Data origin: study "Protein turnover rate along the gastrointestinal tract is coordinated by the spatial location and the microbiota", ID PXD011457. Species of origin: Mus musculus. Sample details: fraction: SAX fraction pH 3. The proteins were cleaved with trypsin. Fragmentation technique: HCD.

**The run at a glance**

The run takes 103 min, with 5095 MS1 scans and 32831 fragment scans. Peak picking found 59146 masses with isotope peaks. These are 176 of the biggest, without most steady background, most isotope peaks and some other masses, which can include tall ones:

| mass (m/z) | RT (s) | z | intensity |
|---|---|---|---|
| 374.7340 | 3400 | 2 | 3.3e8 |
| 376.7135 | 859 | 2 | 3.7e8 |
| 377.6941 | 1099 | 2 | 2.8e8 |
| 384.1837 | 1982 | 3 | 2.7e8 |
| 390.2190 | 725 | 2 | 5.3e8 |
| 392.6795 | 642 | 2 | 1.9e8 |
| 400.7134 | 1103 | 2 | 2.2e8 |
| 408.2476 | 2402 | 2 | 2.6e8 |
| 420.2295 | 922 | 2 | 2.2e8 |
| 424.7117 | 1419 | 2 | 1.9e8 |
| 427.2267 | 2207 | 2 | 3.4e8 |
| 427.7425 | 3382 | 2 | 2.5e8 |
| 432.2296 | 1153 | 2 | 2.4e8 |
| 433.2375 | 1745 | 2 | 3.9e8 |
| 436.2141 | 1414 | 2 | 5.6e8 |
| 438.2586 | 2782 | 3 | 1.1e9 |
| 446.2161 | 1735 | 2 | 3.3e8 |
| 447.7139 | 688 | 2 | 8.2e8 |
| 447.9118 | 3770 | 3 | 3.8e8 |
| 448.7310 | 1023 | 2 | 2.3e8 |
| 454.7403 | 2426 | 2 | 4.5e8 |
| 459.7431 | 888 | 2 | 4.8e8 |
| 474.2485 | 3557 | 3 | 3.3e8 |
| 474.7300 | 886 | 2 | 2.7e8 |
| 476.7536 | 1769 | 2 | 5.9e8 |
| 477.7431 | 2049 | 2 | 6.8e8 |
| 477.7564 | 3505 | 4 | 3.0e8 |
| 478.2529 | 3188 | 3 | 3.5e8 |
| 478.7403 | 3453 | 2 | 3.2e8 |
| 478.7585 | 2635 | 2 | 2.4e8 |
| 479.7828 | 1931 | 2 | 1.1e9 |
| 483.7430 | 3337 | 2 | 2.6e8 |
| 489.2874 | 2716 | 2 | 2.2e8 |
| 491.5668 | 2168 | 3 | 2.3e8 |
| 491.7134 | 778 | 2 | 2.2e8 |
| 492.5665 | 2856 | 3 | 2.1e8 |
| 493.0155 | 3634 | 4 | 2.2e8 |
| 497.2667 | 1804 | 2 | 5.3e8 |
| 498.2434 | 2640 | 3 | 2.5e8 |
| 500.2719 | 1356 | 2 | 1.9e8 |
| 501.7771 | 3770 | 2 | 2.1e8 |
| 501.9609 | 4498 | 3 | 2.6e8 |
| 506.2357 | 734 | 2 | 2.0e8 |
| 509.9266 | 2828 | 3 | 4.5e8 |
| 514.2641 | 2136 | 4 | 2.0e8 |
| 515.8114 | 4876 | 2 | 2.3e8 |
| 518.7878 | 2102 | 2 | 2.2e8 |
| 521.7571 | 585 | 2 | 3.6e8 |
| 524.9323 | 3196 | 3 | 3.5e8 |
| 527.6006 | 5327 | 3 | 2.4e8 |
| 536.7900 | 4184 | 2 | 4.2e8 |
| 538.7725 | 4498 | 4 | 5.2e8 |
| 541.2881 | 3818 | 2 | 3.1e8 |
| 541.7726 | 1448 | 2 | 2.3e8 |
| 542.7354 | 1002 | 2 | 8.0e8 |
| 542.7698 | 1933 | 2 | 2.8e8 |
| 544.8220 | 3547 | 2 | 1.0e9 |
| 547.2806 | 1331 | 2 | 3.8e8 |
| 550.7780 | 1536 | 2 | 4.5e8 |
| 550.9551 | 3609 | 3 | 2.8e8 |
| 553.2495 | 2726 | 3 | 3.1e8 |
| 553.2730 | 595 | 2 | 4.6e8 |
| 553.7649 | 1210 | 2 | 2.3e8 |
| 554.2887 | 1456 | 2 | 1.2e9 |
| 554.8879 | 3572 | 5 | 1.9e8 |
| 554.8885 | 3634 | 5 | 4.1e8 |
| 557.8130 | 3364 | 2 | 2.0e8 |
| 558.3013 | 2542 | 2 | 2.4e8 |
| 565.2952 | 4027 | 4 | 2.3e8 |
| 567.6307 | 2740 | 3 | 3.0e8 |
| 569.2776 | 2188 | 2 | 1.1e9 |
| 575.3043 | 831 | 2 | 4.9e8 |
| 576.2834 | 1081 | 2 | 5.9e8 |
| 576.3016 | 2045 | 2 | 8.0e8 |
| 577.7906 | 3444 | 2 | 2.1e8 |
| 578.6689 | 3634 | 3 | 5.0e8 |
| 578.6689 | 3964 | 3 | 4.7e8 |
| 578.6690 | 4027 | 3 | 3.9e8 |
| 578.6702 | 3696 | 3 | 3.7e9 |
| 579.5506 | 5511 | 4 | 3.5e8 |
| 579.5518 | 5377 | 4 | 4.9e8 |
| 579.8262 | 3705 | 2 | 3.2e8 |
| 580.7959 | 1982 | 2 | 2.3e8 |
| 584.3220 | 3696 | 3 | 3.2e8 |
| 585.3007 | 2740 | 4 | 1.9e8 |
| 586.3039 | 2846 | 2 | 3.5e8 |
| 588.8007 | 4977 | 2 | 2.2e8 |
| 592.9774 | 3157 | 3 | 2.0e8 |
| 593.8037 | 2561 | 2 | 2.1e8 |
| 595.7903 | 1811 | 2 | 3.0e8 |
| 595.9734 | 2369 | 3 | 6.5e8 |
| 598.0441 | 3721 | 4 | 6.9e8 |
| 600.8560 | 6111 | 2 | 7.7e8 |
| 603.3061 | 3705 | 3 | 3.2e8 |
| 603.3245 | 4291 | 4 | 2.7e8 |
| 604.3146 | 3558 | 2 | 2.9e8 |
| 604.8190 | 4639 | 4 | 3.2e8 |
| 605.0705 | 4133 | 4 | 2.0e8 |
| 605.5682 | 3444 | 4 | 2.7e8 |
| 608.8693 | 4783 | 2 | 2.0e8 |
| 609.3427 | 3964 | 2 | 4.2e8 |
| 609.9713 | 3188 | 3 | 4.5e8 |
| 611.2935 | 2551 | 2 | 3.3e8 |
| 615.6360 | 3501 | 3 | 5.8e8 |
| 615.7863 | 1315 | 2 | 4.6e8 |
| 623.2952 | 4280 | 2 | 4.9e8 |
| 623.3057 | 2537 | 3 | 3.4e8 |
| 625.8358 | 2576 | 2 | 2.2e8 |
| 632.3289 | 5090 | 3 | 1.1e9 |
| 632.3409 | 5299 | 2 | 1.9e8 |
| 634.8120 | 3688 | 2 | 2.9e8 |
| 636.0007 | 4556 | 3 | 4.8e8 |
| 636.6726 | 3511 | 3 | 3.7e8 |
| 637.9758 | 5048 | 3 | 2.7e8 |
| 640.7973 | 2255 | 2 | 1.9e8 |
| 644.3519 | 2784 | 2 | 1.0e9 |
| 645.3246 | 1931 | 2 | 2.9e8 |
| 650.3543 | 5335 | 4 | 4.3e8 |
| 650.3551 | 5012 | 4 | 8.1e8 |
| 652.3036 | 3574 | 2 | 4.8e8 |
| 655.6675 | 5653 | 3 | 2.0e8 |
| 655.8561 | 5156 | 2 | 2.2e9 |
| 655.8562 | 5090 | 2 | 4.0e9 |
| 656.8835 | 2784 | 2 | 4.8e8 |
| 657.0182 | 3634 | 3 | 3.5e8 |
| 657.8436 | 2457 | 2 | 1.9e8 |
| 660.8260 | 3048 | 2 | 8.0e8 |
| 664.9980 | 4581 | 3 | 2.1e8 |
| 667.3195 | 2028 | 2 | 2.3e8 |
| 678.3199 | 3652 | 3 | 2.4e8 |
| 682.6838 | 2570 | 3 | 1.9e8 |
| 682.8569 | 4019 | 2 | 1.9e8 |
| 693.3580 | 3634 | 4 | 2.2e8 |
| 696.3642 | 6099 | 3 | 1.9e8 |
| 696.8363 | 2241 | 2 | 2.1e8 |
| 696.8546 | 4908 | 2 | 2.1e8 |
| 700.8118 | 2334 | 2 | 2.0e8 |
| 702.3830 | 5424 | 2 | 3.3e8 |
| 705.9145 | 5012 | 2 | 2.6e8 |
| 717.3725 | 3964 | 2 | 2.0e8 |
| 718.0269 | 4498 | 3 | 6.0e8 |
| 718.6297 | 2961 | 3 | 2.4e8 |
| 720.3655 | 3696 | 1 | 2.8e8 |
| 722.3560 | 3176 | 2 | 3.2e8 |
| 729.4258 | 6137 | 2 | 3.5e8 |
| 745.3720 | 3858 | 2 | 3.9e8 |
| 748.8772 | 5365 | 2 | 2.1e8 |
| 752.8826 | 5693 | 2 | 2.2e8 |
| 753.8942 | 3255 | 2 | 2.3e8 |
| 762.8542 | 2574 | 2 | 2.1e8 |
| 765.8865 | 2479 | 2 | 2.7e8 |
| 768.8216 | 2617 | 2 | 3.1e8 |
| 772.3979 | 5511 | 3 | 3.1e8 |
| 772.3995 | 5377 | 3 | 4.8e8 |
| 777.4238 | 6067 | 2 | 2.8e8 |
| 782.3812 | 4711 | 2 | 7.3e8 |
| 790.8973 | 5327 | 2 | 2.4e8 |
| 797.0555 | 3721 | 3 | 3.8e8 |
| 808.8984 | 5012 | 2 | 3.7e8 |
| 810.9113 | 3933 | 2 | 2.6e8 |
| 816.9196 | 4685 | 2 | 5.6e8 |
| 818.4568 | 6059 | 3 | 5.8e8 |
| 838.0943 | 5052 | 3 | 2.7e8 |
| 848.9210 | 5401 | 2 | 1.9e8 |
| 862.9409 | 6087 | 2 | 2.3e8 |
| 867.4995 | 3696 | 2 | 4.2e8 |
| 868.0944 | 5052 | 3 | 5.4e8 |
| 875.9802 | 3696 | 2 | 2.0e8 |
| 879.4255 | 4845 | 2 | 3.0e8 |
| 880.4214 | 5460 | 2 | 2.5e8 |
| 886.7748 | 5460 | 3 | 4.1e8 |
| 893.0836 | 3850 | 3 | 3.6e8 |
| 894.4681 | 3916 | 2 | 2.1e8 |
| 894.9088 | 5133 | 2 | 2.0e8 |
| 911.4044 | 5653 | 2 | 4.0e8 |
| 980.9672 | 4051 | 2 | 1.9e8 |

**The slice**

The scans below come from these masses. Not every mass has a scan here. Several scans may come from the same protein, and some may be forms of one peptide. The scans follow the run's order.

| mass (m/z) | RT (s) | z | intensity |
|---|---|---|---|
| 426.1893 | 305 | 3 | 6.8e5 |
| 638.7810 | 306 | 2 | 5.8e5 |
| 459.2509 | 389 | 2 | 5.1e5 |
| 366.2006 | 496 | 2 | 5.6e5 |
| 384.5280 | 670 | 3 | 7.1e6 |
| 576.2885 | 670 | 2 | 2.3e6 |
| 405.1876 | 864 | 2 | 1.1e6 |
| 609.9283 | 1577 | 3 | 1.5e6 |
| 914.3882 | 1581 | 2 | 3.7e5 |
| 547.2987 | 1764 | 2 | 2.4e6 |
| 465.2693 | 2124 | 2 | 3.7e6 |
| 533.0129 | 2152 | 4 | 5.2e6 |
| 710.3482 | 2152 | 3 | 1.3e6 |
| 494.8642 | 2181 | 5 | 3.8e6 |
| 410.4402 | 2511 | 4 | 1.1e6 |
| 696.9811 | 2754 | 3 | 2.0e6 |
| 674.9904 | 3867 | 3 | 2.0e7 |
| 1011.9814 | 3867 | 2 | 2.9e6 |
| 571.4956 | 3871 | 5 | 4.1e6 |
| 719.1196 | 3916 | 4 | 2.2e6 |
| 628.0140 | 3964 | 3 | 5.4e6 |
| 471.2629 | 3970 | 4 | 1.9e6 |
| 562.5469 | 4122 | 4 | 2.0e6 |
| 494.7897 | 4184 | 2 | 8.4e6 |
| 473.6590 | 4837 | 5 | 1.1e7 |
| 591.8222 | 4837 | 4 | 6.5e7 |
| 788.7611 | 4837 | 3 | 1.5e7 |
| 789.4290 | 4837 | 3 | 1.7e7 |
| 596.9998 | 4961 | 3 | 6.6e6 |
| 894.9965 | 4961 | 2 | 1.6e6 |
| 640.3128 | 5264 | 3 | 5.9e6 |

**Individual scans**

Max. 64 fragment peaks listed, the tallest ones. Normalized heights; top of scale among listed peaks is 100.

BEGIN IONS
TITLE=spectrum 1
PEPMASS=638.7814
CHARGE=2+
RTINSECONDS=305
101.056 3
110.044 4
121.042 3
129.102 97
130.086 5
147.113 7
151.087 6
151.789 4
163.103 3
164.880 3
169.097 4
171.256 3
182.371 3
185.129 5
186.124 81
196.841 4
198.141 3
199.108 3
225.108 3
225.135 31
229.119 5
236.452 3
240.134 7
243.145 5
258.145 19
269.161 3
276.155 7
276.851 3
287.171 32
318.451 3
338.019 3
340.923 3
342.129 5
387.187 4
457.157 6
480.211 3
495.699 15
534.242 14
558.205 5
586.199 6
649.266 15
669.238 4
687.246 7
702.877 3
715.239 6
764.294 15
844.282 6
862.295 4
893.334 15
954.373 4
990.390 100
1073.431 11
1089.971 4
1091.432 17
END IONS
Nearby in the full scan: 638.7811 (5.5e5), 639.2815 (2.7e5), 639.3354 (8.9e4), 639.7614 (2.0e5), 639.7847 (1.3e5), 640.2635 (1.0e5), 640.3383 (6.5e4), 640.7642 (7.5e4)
Assignment: GKTPEDDEEEK (very high)
Source protein: Mitochondrial inner membrane m-AAA protease component paraplegin (Spg7, Q3ULF4)
Peak identities:
- 129.10: y1-18
- 130.09: y1-17
- 147.11: y1
- 169.10: b2-17
- 186.12: b2
- 199.11: internal TP
- 258.15: y2-18
- 269.16: b3-18
- 276.16: y2
- 287.17: b3
- 342.13: internal PED
- 387.19: y3-18
- 457.16: internal PEDD
- 495.70: y8(2+)
- 534.24: y4
- 586.20: internal PEDDE
- 649.27: y5
- 715.24: internal PEDDEE
- 764.29: y6
- 893.33: y7
- 990.39: y8
- 1073.43: y9-18
- 1091.43: y9

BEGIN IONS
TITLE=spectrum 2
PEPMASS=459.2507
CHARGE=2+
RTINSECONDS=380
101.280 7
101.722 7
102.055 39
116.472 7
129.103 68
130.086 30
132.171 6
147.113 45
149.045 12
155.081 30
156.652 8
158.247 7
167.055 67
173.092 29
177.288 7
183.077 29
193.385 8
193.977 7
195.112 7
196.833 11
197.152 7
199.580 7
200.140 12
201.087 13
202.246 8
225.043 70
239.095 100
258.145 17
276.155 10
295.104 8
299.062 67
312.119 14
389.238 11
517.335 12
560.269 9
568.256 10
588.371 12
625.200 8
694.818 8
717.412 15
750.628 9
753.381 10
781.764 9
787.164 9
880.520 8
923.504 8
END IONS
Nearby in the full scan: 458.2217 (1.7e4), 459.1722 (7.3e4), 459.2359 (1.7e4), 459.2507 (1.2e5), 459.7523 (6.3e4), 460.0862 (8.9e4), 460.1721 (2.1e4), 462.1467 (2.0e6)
Assignment: EAEAKLEK (very high)
Source protein: Bifunctional glutamate/proline--tRNA ligase (Eprs1, Q8CGC7)
Peak identities:
- 102.06: a1
- 129.10: y1-18
- 130.09: y1-17
- 147.11: y1
- 173.09: a2
- 183.08: b2-18
- 201.09: b2
- 258.15: y2-18
- 276.16: y2
- 312.12: b3-18
- 389.24: y3
- 517.34: y4
- 588.37: y5
- 717.41: y6
- 753.38: b7-18

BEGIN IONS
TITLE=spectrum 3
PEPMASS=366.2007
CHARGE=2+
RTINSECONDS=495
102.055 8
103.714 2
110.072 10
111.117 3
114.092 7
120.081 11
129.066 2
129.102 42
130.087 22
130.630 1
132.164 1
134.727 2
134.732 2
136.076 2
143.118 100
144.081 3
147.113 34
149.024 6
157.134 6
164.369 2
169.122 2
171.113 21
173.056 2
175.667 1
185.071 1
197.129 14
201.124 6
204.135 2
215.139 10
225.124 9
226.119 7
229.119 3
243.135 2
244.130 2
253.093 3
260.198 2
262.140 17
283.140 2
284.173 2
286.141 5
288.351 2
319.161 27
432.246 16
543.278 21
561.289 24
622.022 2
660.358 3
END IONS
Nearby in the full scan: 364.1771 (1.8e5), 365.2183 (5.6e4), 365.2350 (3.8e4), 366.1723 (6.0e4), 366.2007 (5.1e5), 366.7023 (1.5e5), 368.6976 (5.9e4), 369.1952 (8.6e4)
Assignment: AVELGDK (very high)
Source protein: Ubiquitin carboxyl-terminal hydrolase 7 (Usp7, Q6A4J8)
Peak identities:
- 102.06: immonium E
- 129.10: y1-18
- 130.09: y1-17
- 143.12: a2
- 147.11: y1
- 171.11: b2
- 173.06: internal GD
- 201.12: internal VE-28
- 215.14: internal EL-28
- 225.12: internal EL-18
- 229.12: internal VE
- 243.14: internal EL
- 244.13: y2-18
- 262.14: y2
- 286.14: internal LGD
- 319.16: y3
- 432.25: y4
- 543.28: y5-18
- 561.29: y5
- 660.36: y6

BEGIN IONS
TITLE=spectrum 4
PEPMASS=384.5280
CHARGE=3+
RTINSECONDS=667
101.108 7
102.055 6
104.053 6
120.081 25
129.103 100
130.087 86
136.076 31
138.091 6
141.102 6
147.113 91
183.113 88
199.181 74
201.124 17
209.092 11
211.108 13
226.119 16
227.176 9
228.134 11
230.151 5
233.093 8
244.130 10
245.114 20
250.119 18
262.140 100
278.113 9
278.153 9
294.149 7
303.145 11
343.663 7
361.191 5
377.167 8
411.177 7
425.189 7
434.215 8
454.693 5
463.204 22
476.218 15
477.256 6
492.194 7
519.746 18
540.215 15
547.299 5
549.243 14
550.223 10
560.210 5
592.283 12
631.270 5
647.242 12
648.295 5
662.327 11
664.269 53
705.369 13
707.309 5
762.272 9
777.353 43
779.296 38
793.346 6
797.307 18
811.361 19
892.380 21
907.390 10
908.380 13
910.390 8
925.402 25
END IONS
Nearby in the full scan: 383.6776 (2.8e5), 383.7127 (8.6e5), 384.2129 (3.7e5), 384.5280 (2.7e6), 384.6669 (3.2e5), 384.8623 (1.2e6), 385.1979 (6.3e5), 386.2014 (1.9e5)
Assignment: IINYRDDDK (very high)
Source protein: Ubiquitin carboxyl-terminal hydrolase 7 (Usp7, Q6A4J8)
Peak identities:
- 101.11: immonium K
- 129.10: y1-18
- 130.09: y1-17
- 136.08: immonium Y
- 147.11: y1
- 199.18: a2
- 227.18: b2
- 228.13: internal IN
- 244.13: y2-18
- 245.11: y2-17
- 250.12: internal NY-28
- 262.14: y2
- 278.11: internal NY
- 377.17: y3
- 434.22: internal NYR
- 454.69: y7-17(2+)
- 463.20: y7(2+)
- 492.19: y4
- 519.75: y8(2+)
- 547.30: internal INYR
- 549.24: internal NYRD
- 550.22: internal YRDD
- 631.27: y5-17
- 648.30: y5
- 793.35: y6-18
- 811.36: y6
- 907.39: y7-18
- 908.38: y7-17
- 925.40: y7

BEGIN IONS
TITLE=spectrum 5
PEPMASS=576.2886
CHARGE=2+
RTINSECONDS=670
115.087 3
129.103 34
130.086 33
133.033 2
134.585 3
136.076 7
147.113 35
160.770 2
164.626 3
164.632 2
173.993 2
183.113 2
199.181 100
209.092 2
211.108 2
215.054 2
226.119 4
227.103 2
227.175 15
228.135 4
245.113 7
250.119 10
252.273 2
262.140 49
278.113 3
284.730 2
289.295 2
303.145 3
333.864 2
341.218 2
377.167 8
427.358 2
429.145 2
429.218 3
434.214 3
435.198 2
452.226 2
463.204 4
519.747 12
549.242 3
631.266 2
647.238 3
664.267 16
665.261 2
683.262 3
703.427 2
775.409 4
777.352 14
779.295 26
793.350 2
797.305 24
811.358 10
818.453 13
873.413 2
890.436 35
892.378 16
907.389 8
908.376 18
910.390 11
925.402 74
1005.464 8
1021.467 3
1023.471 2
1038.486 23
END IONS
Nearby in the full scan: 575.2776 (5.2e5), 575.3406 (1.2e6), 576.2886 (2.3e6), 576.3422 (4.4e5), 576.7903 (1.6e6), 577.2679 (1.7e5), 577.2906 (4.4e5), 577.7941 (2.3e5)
Same neutral mass as scan 4, at another charge and at about the same time. Shared peaks include that scan's b2, y1, y2, y3, y6, y7, y7(2+) and y8(2+).
Assignment: IINYRDDDK (very high)
Source protein: Ubiquitin carboxyl-terminal hydrolase 7 (Usp7, Q6A4J8)
Peak identities:
- 129.10: y1-18
- 130.09: y1-17
- 136.08: immonium Y
- 147.11: y1
- 199.18: a2
- 227.18: b2
- 228.14: internal IN
- 245.11: y2-17
- 250.12: internal NY-28
- 262.14: y2
- 278.11: internal NY
- 341.22: b3
- 377.17: y3
- 434.21: internal NYR
- 435.20: internal YRD
- 463.20: y7(2+)
- 519.75: y8(2+)
- 549.24: internal NYRD
- 631.27: y5-17
- 775.41: b6
- 793.35: y6-18
- 811.36: y6
- 873.41: b7-17
- 890.44: b7
- 907.39: y7-18
- 908.38: y7-17
- 925.40: y7
- 1005.46: b8
- 1021.47: y8-17
- 1038.49: y8

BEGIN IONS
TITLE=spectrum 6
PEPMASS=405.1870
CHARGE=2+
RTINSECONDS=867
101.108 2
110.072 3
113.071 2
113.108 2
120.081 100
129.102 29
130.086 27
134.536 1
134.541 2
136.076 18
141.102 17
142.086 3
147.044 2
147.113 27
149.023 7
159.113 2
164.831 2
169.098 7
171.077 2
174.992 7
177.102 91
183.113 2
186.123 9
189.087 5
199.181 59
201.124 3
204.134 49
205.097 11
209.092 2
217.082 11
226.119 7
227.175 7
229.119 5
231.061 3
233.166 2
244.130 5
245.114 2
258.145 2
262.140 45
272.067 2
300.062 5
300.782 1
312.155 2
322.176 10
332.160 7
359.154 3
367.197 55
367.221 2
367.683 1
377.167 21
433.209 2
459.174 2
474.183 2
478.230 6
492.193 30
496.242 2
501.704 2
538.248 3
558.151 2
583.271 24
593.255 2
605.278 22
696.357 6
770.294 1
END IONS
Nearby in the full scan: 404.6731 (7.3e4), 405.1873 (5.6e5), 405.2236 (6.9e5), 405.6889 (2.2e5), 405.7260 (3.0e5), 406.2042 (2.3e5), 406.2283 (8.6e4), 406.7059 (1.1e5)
Assignment: GFIDDDK (very high)
Source protein: Ubiquitin carboxyl-terminal hydrolase 7 (Usp7, Q6A4J8)
Peak identities:
- 101.11: immonium K
- 120.08: immonium F
- 129.10: y1-18
- 130.09: y1-17
- 147.11: y1
- 177.10: a2
- 201.12: internal ID-28
- 205.10: b2
- 229.12: internal ID
- 231.06: internal DD
- 244.13: y2-18
- 245.11: y2-17
- 262.14: y2
- 359.15: y3-18
- 377.17: y3
- 433.21: b4
- 459.17: internal IDDD
- 474.18: y4-18
- 492.19: y4
- 605.28: y5

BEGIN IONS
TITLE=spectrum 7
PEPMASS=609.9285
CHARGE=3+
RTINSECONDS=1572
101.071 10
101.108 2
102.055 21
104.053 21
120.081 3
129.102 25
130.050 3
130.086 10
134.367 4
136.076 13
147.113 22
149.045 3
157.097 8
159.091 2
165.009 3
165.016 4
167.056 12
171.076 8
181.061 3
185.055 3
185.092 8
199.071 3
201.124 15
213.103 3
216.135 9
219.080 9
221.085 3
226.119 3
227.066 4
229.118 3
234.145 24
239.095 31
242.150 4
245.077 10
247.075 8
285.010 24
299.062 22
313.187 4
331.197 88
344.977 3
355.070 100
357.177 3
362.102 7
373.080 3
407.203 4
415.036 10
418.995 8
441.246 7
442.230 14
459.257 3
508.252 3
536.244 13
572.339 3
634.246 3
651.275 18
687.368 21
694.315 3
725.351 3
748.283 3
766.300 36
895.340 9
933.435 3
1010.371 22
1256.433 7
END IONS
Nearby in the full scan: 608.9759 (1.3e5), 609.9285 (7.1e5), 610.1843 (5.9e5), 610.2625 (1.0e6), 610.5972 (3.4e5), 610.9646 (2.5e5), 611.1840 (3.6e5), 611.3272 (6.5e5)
Assignment: RSYEDDEDMDLQPSK (very high)
Source protein: Mini-chromosome maintenance complex-binding protein (Mcmbp, Q8R3C0)
Peak identities:
- 101.07: immonium Q
- 101.11: immonium K
- 102.06: immonium E
- 104.05: immonium M
- 129.10: y1-18
- 130.09: y1-17
- 136.08: immonium Y
- 147.11: y1
- 157.10: y3-18(2+)
- 185.09: internal PS
- 201.12: internal DL-28
- 216.14: y2-18
- 219.08: internal DM-28
- 226.12: internal QP
- 227.07: internal ED-18
- 229.12: internal DL
- 234.15: y2
- 242.15: internal LQ
- 245.08: internal ED
- 247.08: internal DM
- 313.19: y3-18
- 331.20: y3
- 357.18: internal DLQ
- 362.10: internal DMD
- 407.20: b3
- 441.25: y4-18
- 442.23: y4-17
- 459.26: y4
- 508.25: a4
- 536.24: b4
- 572.34: y5
- 634.25: b5-17
- 651.28: b5
- 687.37: y6
- 748.28: b6-18
- 766.30: b6
- 895.34: b7
- 933.44: y8
- 1010.37: b8
- 1256.43: b10

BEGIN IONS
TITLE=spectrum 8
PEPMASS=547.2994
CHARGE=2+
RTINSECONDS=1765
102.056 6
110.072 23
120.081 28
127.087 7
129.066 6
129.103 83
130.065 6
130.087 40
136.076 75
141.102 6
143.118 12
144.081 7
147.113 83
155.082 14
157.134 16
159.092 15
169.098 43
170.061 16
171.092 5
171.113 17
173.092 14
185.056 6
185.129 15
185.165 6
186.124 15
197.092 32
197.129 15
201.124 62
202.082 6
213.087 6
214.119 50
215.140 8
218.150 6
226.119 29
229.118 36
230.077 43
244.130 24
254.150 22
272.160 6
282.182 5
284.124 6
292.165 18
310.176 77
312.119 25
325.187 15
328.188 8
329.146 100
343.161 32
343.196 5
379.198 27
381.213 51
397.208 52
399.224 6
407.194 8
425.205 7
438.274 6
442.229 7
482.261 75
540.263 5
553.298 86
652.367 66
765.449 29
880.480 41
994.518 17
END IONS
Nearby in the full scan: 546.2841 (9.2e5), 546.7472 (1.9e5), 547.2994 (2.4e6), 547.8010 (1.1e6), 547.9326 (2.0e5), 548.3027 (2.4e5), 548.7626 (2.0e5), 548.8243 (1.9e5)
Assignment: VNDLVATAYK (very high)
Source protein: Conserved oligomeric Golgi complex subunit 3 (Cog3, Q8CI04)
Peak identities:
- 129.10: y1-18
- 130.09: y1-17
- 136.08: immonium Y
- 143.12: internal VA-28
- 147.11: y1
- 155.08: internal AT-18
- 171.11: internal VA
- 173.09: internal AT
- 186.12: a2
- 197.09: b2-17
- 201.12: internal DL-28
- 202.08: internal ND-28
- 214.12: b2
- 226.12: internal ATA-18
- 229.12: internal DL
- 230.08: internal ND
- 244.13: internal ATA
- 254.15: internal VAT-18
- 272.16: internal VAT
- 292.17: y2-18
- 310.18: y2
- 312.12: b3-17
- 328.19: internal DLV
- 329.15: b3
- 343.16: internal NDL
- 343.20: internal VATA
- 381.21: y3
- 399.22: internal DLVA
- 407.19: internal ATAY
- 425.21: b4-17
- 442.23: b4
- 482.26: y4
- 553.30: y5
- 652.37: y6
- 765.45: y7
- 880.48: y8
- 994.52: y9

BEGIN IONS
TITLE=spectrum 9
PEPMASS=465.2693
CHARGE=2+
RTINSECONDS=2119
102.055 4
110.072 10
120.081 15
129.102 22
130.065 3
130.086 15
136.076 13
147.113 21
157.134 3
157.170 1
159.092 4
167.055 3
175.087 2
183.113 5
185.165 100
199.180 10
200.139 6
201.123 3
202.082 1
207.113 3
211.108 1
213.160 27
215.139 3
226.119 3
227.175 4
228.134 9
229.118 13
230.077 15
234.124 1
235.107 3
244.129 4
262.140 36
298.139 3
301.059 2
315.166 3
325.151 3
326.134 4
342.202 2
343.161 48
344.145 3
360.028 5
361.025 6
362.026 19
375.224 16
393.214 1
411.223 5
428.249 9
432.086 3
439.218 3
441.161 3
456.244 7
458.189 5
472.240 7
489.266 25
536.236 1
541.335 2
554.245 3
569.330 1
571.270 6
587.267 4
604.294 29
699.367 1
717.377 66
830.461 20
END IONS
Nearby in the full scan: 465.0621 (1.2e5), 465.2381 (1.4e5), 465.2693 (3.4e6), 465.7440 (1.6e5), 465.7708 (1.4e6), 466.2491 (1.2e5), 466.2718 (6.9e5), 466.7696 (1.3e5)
Assignment: VLLDNLDK (very high)
Source protein: Mitochondrial inner membrane m-AAA protease component paraplegin (Spg7, Q3ULF4)
Peak identities:
- 129.10: y1-18
- 130.09: y1-17
- 147.11: y1
- 185.17: a2
- 199.18: internal LL-28
- 200.14: internal NL-28
- 201.12: internal LD-28
- 202.08: internal DN-28
- 213.16: b2
- 227.18: internal LL
- 228.13: internal NL
- 229.12: internal LD
- 230.08: internal DN
- 244.13: y2-18
- 262.14: y2
- 342.20: internal LLD
- 343.16: internal LDN
- 375.22: y3
- 456.24: internal LLDN
- 458.19: internal DNLD
- 472.24: y4-17
- 489.27: y4
- 587.27: y5-17
- 604.29: y5
- 699.37: y6-18
- 717.38: y6
- 830.46: y7

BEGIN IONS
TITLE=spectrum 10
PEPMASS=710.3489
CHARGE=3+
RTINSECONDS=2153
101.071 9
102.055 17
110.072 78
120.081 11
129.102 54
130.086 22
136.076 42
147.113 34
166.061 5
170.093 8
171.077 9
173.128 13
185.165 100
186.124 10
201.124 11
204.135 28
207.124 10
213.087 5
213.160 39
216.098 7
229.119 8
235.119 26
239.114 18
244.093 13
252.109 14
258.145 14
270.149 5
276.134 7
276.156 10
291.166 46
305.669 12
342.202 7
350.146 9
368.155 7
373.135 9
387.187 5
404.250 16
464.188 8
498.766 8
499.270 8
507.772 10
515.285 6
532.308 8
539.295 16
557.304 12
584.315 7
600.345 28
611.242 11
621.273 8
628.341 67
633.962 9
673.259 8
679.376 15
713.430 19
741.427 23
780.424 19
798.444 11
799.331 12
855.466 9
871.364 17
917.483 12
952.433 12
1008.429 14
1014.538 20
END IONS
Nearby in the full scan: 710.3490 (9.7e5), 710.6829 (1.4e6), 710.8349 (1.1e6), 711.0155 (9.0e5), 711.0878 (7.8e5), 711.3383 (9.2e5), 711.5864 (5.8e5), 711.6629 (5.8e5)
Assignment: IVETHNEEYPHTFQISGK (very high)
Source protein: FYVE, RhoGEF and PH domain-containing protein 4 (Fgd4, Q91ZT5)
Peak identities:
- 101.07: immonium Q
- 102.06: immonium E
- 110.07: immonium H
- 120.08: immonium F
- 129.10: y1-18
- 130.09: y1-17
- 136.08: immonium Y
- 147.11: y1
- 173.13: internal IS-28
- 185.17: a2
- 186.12: y2-18
- 201.12: internal IS
- 204.14: y2
- 207.12: internal PH-28
- 213.16: b2
- 216.10: internal NE-28
- 229.12: internal VE
- 235.12: internal PH
- 239.11: internal TH
- 244.09: internal NE
- 252.11: internal HN
- 258.15: y5-17(2+)
- 276.13: internal FQ
- 291.17: y3
- 342.20: b3
- 350.15: internal ETH-18
- 368.16: internal ETH
- 373.14: internal NEE
- 404.25: y4
- 498.77: y9-18(2+)
- 499.27: y9-18(2+)+i
- 507.77: y9(2+)
- 515.29: y5-17
- 532.31: y5
- 679.38: y6
- 780.42: y7
- 917.48: y8
- 952.43: b8
- 1014.54: y9

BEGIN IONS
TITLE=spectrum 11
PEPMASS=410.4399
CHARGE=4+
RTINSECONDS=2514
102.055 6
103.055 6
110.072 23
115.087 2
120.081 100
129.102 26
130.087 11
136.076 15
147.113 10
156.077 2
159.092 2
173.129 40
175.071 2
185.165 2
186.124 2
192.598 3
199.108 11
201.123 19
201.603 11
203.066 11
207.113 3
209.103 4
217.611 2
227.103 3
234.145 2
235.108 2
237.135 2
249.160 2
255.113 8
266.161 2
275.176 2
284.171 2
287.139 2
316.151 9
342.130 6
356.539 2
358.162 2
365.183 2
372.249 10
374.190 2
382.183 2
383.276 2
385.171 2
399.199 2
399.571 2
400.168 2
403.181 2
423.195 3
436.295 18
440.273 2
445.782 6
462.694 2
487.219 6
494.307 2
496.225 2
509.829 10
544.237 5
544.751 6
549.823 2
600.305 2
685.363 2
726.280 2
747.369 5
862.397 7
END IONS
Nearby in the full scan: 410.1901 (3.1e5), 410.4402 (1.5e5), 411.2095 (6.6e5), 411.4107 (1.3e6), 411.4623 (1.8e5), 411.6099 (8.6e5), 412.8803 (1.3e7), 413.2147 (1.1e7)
Assignment: SLDSFPEDFC[+57.0215]RHK selected as M+1 (very high)
Source protein: N-terminal kinase-like protein (Scyl1, Q9EQC5)
Peak identities:
- 102.06: immonium E
- 110.07: immonium H
- 120.08: immonium F
- 129.10: y1-18
- 130.09: y1-17
- 147.11: y1
- 173.13: a2
- 175.07: internal DS-28
- 199.11: internal PE-28
- 201.12: b2
- 203.07: internal DS
- 207.11: internal SF-28
- 227.10: internal PE
- 235.11: internal SF
- 266.16: y2-18
- 284.17: y2
- 316.15: b3
- 342.13: internal PED
- 374.19: y5(2+)
- 385.17: b4-18
- 403.18: b4
- 440.27: y3
- 487.22: y7-18(2+)
- 496.23: y7(2+)
- 544.75: y8(2+)
- 600.31: y4
- 747.37: y5
- 862.40: y6

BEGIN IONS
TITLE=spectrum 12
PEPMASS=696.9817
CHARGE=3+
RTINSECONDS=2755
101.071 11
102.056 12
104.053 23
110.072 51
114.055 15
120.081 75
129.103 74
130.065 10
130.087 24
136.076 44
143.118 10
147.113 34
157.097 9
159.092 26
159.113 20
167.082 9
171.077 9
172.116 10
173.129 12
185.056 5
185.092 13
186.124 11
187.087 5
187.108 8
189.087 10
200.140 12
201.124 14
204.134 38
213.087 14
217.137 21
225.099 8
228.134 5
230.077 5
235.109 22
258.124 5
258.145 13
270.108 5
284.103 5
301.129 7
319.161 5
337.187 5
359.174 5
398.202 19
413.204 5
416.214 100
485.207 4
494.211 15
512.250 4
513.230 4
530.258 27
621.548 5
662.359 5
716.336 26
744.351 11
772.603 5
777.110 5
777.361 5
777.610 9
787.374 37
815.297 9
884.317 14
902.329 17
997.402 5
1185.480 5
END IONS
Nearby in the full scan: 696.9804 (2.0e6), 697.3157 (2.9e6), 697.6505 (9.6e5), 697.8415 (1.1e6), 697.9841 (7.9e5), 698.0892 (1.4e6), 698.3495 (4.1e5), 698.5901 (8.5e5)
Assignment: MSQSHEDSLTSVAWNPDGK (very high)
Source protein: WD repeat-containing protein 26 (Wdr26, Q8C6G8)
Peak identities:
- 101.07: immonium Q
- 102.06: immonium E
- 104.05: immonium M
- 110.07: immonium H
- 129.10: y1-18
- 130.09: y1-17
- 147.11: y1
- 159.09: immonium W
- 171.08: internal TS-18
- 173.13: internal SL-28
- 185.09: internal PD-28
- 186.12: y2-18
- 187.11: y2-17
- 189.09: internal TS
- 201.12: internal SL
- 204.13: y2
- 213.09: internal PD
- 225.10: internal SH
- 258.12: internal AW
- 258.15: internal SVA
- 270.11: internal PDG
- 301.13: internal WN
- 319.16: y3
- 398.20: y4-18
- 416.21: y4
- 512.25: y5-18
- 513.23: y5-17
- 530.26: y5
- 716.34: y6
- 787.37: y7
- 815.30: b7
- 884.32: b8-18
- 902.33: b8
- 997.40: b9-18
- 1185.48: b11-18

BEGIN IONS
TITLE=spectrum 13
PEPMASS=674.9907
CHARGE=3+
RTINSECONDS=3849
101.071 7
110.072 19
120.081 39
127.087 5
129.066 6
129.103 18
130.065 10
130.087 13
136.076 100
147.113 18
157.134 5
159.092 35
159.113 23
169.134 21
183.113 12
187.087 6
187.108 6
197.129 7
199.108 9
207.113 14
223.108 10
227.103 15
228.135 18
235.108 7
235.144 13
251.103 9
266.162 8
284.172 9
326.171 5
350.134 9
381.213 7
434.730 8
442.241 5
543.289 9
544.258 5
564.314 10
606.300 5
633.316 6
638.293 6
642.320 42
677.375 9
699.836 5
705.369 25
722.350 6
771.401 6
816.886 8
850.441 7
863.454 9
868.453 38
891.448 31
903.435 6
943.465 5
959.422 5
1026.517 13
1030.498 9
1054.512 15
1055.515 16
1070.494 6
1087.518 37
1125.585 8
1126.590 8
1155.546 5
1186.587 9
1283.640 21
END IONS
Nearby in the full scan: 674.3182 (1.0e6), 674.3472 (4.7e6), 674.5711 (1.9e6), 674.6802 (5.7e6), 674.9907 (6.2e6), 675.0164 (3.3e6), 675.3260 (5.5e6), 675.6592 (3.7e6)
Assignment: GAVYSFDPVGSYQRDSFK (very high)
Source protein: Proteasome subunit beta type-1 (Psmb1, O09061)
Peak identities:
- 101.07: a2
- 120.08: immonium F
- 129.07: b2
- 129.10: y1-18
- 130.09: y1-17
- 136.08: immonium Y
- 147.11: y1
- 169.13: internal PV-28
- 197.13: internal PV
- 207.11: internal SF-28
- 223.11: internal YS-28
- 228.14: b3
- 235.11: internal SF
- 251.10: internal YS
- 350.13: internal SFD
- 381.21: y3
- 544.26: y9(2+)
- 633.32: y11-18(2+)
- 642.32: y11(2+)
- 699.84: y12(2+)
- 816.89: y14(2+)
- 943.47: y7
- 1030.50: y8
- 1070.49: y9-17
- 1087.52: y9
- 1186.59: y10
- 1283.64: y11

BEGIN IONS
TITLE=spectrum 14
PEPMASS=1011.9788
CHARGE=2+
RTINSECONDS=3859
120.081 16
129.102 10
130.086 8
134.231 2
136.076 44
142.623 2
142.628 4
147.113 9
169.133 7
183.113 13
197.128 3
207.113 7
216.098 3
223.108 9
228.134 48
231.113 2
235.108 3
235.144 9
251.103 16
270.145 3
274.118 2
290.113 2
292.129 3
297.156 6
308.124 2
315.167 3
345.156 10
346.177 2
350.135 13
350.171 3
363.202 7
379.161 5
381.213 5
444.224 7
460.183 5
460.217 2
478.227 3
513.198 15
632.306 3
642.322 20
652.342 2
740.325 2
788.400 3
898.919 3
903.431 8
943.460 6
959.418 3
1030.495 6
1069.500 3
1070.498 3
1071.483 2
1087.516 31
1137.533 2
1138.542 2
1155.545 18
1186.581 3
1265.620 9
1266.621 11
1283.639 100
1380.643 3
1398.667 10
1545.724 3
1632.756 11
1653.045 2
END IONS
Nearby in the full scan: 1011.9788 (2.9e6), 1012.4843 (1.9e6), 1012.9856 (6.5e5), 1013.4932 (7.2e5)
The same neutral mass as scan 13, at another charge and at about the same time. Shared peaks include that scan's y1, y3, y7, y8, y9, y10, y11 and y11(2+).
Assignment: GAVYSFDPVGSYQRDSFK (very high)
Source protein: Proteasome subunit beta type-1 (Psmb1, O09061)
Peak identities:
- 120.08: immonium F
- 129.10: y1-18
- 130.09: y1-17
- 136.08: immonium Y
- 147.11: y1
- 169.13: internal PV-28
- 197.13: internal PV
- 207.11: internal SF-28
- 223.11: internal YS-28
- 228.13: b3
- 235.11: internal SF
- 251.10: internal YS
- 290.11: internal GSY-18
- 292.13: internal YQ
- 308.12: internal GSY
- 350.14: internal SFD
- 350.17: internal VYS
- 363.20: y3-18
- 379.16: internal SYQ
- 381.21: y3
- 460.22: b5-18
- 478.23: b5
- 513.20: internal YSFD
- 632.31: internal PVGSYQ
- 642.32: y11(2+)
- 652.34: y5
- 740.33: b7
- 943.46: y7
- 1030.50: y8
- 1069.50: y9-18
- 1070.50: y9-17
- 1087.52: y9
- 1186.58: y10
- 1265.62: y11-18
- 1266.62: y11-17
- 1283.64: y11
- 1380.64: y12-18
- 1398.67: y12
- 1545.72: y13
- 1632.76: y14

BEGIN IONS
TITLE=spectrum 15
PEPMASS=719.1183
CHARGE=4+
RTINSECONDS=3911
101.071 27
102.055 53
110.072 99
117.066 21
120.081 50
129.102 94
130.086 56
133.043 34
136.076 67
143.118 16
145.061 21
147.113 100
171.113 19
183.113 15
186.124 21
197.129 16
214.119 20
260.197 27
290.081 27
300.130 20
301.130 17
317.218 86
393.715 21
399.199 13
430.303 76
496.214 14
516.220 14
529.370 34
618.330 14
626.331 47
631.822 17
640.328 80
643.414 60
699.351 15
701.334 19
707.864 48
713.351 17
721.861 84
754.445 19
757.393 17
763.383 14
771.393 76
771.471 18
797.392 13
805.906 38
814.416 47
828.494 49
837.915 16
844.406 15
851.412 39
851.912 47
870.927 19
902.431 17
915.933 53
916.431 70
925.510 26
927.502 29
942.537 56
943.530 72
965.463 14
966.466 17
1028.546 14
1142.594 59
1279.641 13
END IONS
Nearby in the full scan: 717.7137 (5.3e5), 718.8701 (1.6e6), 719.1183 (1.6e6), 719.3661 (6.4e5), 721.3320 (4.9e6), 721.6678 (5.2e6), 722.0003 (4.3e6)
Assignment: GSSAARNGLLTNHYVC[+57.0215]EVNGQNVIGLK selected as M+2 (high); or GSSAARNGLLTNHYVC[+57.0215]EVN[+0.9840]GQNVIGLK selected as M+1 (very low)
The 1 Da shift has two readings: isotope or deamidation.
Source protein: Syntenin-2 (Sdcbp2, Q99JZ0)
Peak identities (first sequence):
- 101.07: immonium Q
- 102.06: immonium E
- 110.07: immonium H
- 117.07: a2
- 129.10: y1-18
- 130.09: y1-17
- 133.04: immonium C(cam)
- 136.08: immonium Y
- 143.12: internal GL-28
- 145.06: b2
- 147.11: y1
- 171.11: internal GL
- 186.12: internal VN-28
- 214.12: internal VN
- 260.20: y2
- 290.08: internal C[+57.0215]E
- 300.13: internal NGQ
- 301.13: internal HY
- 317.22: y3
- 399.20: b9-17(2+)
- 430.30: y4
- 516.22: internal TNHY
- 529.37: y5
- 640.33: b13(2+)
- 643.41: y6
- 701.33: b8
- 713.35: b14-17(2+)
- 721.86: b14(2+)
- 754.45: y7-17
- 771.39: b15(2+)
- 771.47: y7
- 797.39: b9-17
- 814.42: b9
- 828.49: y8
- 851.41: b16(2+)
- 851.91: b16(2+)+i
- 915.93: b17(2+)
- 916.43: b17(2+)+i
- 925.51: y9-17
- 927.50: b10
- 942.54: y9
- 965.46: b18(2+)
- 1028.55: b11
- 1142.59: b12
- 1279.64: b13

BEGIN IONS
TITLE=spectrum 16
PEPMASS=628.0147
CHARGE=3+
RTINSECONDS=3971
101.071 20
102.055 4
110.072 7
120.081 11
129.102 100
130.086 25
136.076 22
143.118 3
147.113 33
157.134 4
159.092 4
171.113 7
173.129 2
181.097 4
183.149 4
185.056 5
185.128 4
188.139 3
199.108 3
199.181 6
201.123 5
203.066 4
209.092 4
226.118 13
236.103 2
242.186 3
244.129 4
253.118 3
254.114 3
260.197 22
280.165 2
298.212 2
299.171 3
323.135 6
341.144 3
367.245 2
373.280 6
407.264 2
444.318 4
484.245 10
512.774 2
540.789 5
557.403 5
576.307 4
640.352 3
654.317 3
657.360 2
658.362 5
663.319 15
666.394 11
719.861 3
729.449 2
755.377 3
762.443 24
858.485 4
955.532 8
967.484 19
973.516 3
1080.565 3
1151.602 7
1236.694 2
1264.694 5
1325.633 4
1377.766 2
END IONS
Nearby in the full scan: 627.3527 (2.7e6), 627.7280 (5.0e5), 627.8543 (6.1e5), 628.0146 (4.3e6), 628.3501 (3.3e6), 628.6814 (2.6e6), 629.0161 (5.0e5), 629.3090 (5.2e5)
Assignment: DDKPIRALDEGDIALLK (very high)
Source protein: 26S proteasome regulatory subunit 7 (Psmc2, P46471)
Peak identities:
- 102.06: immonium E
- 129.10: y1-18
- 130.09: y1-17
- 147.11: y1
- 203.07: a2
- 242.19: y2-18
- 260.20: y2
- 298.21: internal IAL
- 341.14: b3-18
- 367.25: internal PIR
- 373.28: y3
- 444.32: y4
- 512.77: b9(2+)
- 557.40: y5
- 654.32: b12-18(2+)
- 663.32: b12(2+)
- 666.39: internal PIRALD
- 719.86: b13(2+)
- 729.45: y7
- 755.38: b14(2+)
- 762.44: y14(2+)
- 858.49: y8
- 973.52: y9
- 1325.63: b12

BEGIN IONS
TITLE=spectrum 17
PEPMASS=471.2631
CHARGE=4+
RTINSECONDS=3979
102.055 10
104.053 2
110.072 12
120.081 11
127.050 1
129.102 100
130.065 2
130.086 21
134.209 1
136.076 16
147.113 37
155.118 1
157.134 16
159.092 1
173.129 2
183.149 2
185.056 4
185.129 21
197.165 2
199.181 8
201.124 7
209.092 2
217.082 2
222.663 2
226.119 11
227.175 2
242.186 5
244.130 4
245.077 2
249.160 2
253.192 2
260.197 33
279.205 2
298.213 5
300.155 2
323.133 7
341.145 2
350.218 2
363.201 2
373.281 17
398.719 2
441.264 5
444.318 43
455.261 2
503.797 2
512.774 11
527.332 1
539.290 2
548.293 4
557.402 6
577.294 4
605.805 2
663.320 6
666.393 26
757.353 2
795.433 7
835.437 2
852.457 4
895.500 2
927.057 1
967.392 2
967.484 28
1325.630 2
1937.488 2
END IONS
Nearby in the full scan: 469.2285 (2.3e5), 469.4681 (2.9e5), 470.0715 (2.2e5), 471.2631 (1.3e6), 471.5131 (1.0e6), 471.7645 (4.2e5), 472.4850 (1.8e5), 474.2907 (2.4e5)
The same neutral mass as scan 16, at another charge and at about the same time. The peaks in common include scan 16's b9(2+), b12, b12(2+), y1, y2, y3, y4 and y5.
Assignment: DDKPIRALDEGDIALLK (very high)
Source protein: 26S proteasome regulatory subunit 7 (Psmc2, P46471)
Peak identities:
- 102.06: immonium E
- 129.10: y1-18
- 130.09: y1-17
- 147.11: y1
- 222.66: y4(2+)
- 242.19: y2-18
- 260.20: y2
- 279.21: y5(2+)
- 298.21: internal IAL
- 300.16: internal ALD
- 341.15: b3-18
- 363.20: b6(2+)
- 373.28: y3
- 398.72: b7(2+)
- 444.32: y4
- 455.26: b8(2+)
- 512.77: b9(2+)
- 557.40: y5
- 577.29: b10(2+)
- 605.81: b11(2+)
- 663.32: b12(2+)
- 666.39: internal PIRALD
- 1325.63: b12

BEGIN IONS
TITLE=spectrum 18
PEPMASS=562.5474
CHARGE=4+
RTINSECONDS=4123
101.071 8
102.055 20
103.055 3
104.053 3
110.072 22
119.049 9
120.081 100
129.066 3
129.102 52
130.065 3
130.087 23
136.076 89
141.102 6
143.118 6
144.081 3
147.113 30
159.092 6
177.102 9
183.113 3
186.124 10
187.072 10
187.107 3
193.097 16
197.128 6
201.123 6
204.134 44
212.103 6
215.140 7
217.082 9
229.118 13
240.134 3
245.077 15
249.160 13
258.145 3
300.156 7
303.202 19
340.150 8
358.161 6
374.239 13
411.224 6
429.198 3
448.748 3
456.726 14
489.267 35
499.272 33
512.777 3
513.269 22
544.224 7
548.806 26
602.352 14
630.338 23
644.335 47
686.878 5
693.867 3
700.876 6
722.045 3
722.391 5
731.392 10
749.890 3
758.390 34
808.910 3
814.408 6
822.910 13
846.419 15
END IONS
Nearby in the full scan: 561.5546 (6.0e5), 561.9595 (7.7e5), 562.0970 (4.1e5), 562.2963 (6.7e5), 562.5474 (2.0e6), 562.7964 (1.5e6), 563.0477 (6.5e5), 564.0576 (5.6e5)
Assignment: EARARAPC[+57.0215]IVYIDEIDAVGK selected as M+1 (very high)
Source protein: Mitochondrial inner membrane m-AAA protease component paraplegin (Spg7, Q3ULF4)
Peak identities:
- 102.06: a1
- 129.10: y1-18
- 130.09: y1-17
- 136.08: immonium Y
- 147.11: y1
- 186.12: y2-18
- 187.07: internal DA
- 187.11: y2-17
- 201.12: internal ID-28
- 204.13: y2
- 217.08: internal DE-28
- 229.12: internal ID
- 245.08: internal DE
- 300.16: internal IDA
- 303.20: y3
- 340.15: internal IDE-18
- 358.16: internal IDE
- 374.24: y4
- 429.20: internal EIDA
- 456.73: b8(2+)
- 489.27: y5
- 513.27: b9(2+)
- 602.35: y6
- 644.34: b11(2+)
- 700.88: b12(2+)
- 731.39: y7
- 758.39: b13(2+)
- 822.91: b14(2+)
- 846.42: y8

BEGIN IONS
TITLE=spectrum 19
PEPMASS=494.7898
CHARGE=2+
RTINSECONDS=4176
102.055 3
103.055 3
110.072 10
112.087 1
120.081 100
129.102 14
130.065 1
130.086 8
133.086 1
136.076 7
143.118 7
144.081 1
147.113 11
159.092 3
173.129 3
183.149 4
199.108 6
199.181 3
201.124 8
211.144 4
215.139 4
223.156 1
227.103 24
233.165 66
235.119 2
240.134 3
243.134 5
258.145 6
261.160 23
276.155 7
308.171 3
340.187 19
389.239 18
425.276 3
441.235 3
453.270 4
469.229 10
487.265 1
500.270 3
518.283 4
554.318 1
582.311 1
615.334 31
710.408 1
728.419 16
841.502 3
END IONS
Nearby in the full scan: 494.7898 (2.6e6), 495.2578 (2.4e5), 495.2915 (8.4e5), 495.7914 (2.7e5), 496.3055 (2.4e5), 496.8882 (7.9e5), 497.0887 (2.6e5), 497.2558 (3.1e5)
Assignment: FLLPELEK (very high)
Source protein: FYVE, RhoGEF and PH domain-containing protein 4 (Fgd4, Q91ZT5) (or a close relative)
Peak identities:
- 102.06: immonium E
- 120.08: immonium F
- 129.10: y1-18
- 130.09: y1-17
- 147.11: y1
- 183.15: internal LP-28
- 199.11: internal PE-28
- 211.14: internal LP
- 215.14: internal EL-28
- 227.10: internal PE
- 233.17: a2
- 243.13: internal EL
- 258.15: y2-18
- 261.16: b2
- 276.16: y2
- 308.17: y5(2+)
- 340.19: internal LPE
- 389.24: y3
- 453.27: internal LLPE
- 469.23: internal PELE
- 500.27: y4-18
- 518.28: y4
- 615.33: y5
- 710.41: y6-18
- 728.42: y6
- 841.50: y7

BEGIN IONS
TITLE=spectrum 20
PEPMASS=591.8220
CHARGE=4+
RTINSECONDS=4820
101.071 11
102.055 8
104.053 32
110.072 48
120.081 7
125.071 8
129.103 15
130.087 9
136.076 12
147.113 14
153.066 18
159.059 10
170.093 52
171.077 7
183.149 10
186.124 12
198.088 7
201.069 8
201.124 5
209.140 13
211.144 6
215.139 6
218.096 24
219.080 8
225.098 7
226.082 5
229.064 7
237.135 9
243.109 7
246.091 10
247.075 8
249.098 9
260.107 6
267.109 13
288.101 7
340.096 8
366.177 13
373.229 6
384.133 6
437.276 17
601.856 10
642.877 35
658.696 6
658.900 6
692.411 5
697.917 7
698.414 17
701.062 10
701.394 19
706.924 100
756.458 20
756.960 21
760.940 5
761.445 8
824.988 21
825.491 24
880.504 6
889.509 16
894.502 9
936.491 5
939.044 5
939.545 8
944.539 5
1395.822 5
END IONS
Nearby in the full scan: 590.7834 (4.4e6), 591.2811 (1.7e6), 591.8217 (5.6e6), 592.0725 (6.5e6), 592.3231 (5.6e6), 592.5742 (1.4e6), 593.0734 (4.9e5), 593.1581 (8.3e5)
Assignment: NMQNVEHVPLTLDRAMRLVK (high)
Source protein: Proteasome subunit beta type-1 (Psmb1, O09061)
Peak identities:
- 101.07: immonium Q
- 102.06: immonium E
- 104.05: immonium M
- 110.07: immonium H
- 129.10: y1-18
- 130.09: y1-17
- 147.11: y1
- 183.15: internal PL-28
- 209.14: internal HV-28
- 211.14: internal PL
- 215.14: internal LT
- 218.10: a2
- 229.06: b2-17
- 237.14: internal HV
- 243.11: internal QN
- 246.09: b2
- 249.10: internal EH-18
- 260.11: internal MQ
- 267.11: internal EH
- 366.18: internal VEH
- 437.28: y7(2+)
- 601.86: y10(2+)
- 697.92: y12-18(2+)
- 698.41: y12-17(2+)
- 706.92: y12(2+)
- 756.46: y13(2+)
- 756.96: y13(2+)+i
- 824.99: y14(2+)
- 825.49: y14(2+)+i
- 880.50: y15-18(2+)
- 889.51: y15(2+)
- 939.04: y16(2+)
- 939.55: y16(2+)+i
- 1395.82: y12-17

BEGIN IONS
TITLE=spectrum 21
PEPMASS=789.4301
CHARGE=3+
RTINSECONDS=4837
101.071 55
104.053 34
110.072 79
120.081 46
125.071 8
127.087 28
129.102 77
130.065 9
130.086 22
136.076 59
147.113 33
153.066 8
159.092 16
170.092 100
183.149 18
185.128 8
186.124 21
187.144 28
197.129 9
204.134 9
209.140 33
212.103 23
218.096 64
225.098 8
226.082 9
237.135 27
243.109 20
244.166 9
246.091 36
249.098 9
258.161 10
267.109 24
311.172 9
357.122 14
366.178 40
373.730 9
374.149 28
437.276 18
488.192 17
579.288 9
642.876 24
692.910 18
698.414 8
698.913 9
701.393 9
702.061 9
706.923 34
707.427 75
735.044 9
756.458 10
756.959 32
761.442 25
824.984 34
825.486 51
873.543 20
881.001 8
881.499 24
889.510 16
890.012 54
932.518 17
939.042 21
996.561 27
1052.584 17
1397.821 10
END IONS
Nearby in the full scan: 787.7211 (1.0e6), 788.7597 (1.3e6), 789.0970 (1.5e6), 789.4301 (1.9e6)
Assignment: NMQNVEHVPLTLDRAMRLVK selected as M+2 (high)
Source protein: Proteasome subunit beta type-1 (Psmb1, O09061)
Peak identities:
- 101.07: immonium Q
- 104.05: immonium M
- 110.07: immonium H
- 129.10: y1-18
- 130.09: y1-17
- 147.11: y1
- 218.10: a2
- 246.09: b2
- 357.12: b3-17
- 366.18: internal VEH
- 374.15: b3
- 437.28: y7(2+)
- 488.19: b4
- 698.41: y12-17(2+)
- 698.91: y12-17(2+)+i
- 706.92: y12(2+)
- 707.43: y12(2+)+i
- 756.46: y13(2+)
- 756.96: y13(2+)+i
- 824.98: y14(2+)
- 825.49: y14(2+)+i
- 873.54: y7
- 881.00: y15-17(2+)
- 881.50: y15-17(2+)+i
- 889.51: y15(2+)
- 890.01: y15(2+)+i
- 939.04: y16(2+)

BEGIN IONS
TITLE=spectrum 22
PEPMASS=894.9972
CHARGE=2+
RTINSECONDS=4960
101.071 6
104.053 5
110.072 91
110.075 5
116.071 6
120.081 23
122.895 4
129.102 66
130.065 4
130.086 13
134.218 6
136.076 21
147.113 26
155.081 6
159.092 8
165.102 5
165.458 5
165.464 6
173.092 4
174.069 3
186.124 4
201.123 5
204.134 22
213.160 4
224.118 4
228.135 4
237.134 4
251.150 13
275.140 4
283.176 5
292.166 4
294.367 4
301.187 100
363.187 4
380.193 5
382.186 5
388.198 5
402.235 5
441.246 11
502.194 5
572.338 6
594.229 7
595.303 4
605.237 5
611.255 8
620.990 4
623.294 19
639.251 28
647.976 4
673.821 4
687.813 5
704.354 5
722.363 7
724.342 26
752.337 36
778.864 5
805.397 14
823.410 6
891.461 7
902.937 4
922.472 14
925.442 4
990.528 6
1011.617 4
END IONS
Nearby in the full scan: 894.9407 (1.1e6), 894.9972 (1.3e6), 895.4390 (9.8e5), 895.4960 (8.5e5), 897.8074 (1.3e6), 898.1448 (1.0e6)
Assignment: KYNSLGDLVQVLGTPGK (very high)
Source protein: NHL repeat-containing protein 3 (Nhlrc3, Q8CCH2)
Peak identities:
- 101.07: immonium Q
- 129.10: y1-18
- 130.09: y1-17
- 136.08: immonium Y
- 147.11: y1
- 186.12: y2-18
- 204.13: y2
- 275.14: b2-17
- 283.18: y3-18
- 292.17: b2
- 301.19: y3
- 388.20: b3-18
- 402.24: y4
- 441.25: y5-18
- 572.34: y6
- 891.46: b8
- 990.53: b9
- 1011.62: y10

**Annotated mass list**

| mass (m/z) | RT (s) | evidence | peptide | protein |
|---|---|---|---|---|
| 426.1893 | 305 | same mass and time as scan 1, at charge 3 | GKTPEDDEEEK | Spg7 |
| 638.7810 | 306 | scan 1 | GKTPEDDEEEK | Spg7 |
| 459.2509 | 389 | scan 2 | EAEAKLEK | Eprs1 |
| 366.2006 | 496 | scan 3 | AVELGDK | Usp7 |
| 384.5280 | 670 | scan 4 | IINYRDDDK | Usp7 |
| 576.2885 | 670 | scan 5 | IINYRDDDK | Usp7 |
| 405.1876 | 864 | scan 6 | GFIDDDK | Usp7 |
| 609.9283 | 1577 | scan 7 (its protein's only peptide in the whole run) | RSYEDDEDMDLQPSK | Mcmbp (rests on one peptide) |
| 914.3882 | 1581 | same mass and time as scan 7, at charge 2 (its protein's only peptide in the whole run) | RSYEDDEDMDLQPSK | Mcmbp (rests on one peptide) |
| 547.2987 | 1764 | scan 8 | VNDLVATAYK | Cog3 |
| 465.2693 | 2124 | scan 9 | VLLDNLDK | Spg7 |
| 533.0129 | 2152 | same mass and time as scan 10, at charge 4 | IVETHNEEYPHTFQISGK | Fgd4 |
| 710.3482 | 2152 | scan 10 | IVETHNEEYPHTFQISGK | Fgd4 |
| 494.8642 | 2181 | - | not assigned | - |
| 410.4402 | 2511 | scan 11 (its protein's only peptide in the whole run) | SLDSFPEDFC[+57.0215]RHK selected as M+1 | Scyl1 (rests on one peptide) |
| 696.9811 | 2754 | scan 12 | MSQSHEDSLTSVAWNPDGK | Wdr26 |
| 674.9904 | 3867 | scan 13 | GAVYSFDPVGSYQRDSFK | Psmb1 |
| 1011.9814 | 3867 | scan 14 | GAVYSFDPVGSYQRDSFK | Psmb1 |
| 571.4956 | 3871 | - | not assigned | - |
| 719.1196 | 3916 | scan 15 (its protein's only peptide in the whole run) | GSSAARNGLLTNHYVC[+57.0215]EVNGQNVIGLK selected as M+2 | Sdcbp2 (rests on one peptide) |
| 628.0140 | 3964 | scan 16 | DDKPIRALDEGDIALLK | Psmc2 |
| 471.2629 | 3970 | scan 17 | DDKPIRALDEGDIALLK | Psmc2 |
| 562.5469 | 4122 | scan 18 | EARARAPC[+57.0215]IVYIDEIDAVGK selected as M+1 | Spg7 |
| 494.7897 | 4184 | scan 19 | FLLPELEK | Fgd4 (or a close relative) |
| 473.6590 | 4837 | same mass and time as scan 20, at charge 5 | NMQNVEHVPLTLDRAMRLVK | Psmb1 |
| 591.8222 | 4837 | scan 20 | NMQNVEHVPLTLDRAMRLVK | Psmb1 |
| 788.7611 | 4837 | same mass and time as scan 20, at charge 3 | NMQNVEHVPLTLDRAMRLVK | Psmb1 |
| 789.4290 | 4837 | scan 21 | NMQNVEHVPLTLDRAMRLVK selected as M+2 | Psmb1 |
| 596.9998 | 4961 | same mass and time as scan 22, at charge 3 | KYNSLGDLVQVLGTPGK | Nhlrc3 |
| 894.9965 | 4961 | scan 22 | KYNSLGDLVQVLGTPGK | Nhlrc3 |
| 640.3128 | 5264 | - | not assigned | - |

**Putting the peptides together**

- Scans 1, 9 and 18: 3 peptides of Mitochondrial inner membrane m-AAA protease component paraplegin (Spg7, Q3ULF4). These scans cover residues 118-128, 396-415 and 717-724 of its 781 residues.
- Scans 3, 4, 5 and 6: 3 peptides of Ubiquitin carboxyl-terminal hydrolase 7 (Usp7, Q6A4J8). These scans cover residues 141-149, 183-189 and 929-935 of its 1103 residues.
- Scans 10 and 19: 2 peptides of FYVE, RhoGEF and PH domain-containing protein 4 (Fgd4, Q91ZT5). These scans cover residues 267-274 and 478-495 of its 766 residues. 1 of the peptides could also come from a close relative.
- Scans 13, 14, 20 and 21: 2 peptides of Proteasome subunit beta type-1 (Psmb1, O09061). These scans cover residues 146-163 and 184-203 of its 240 residues.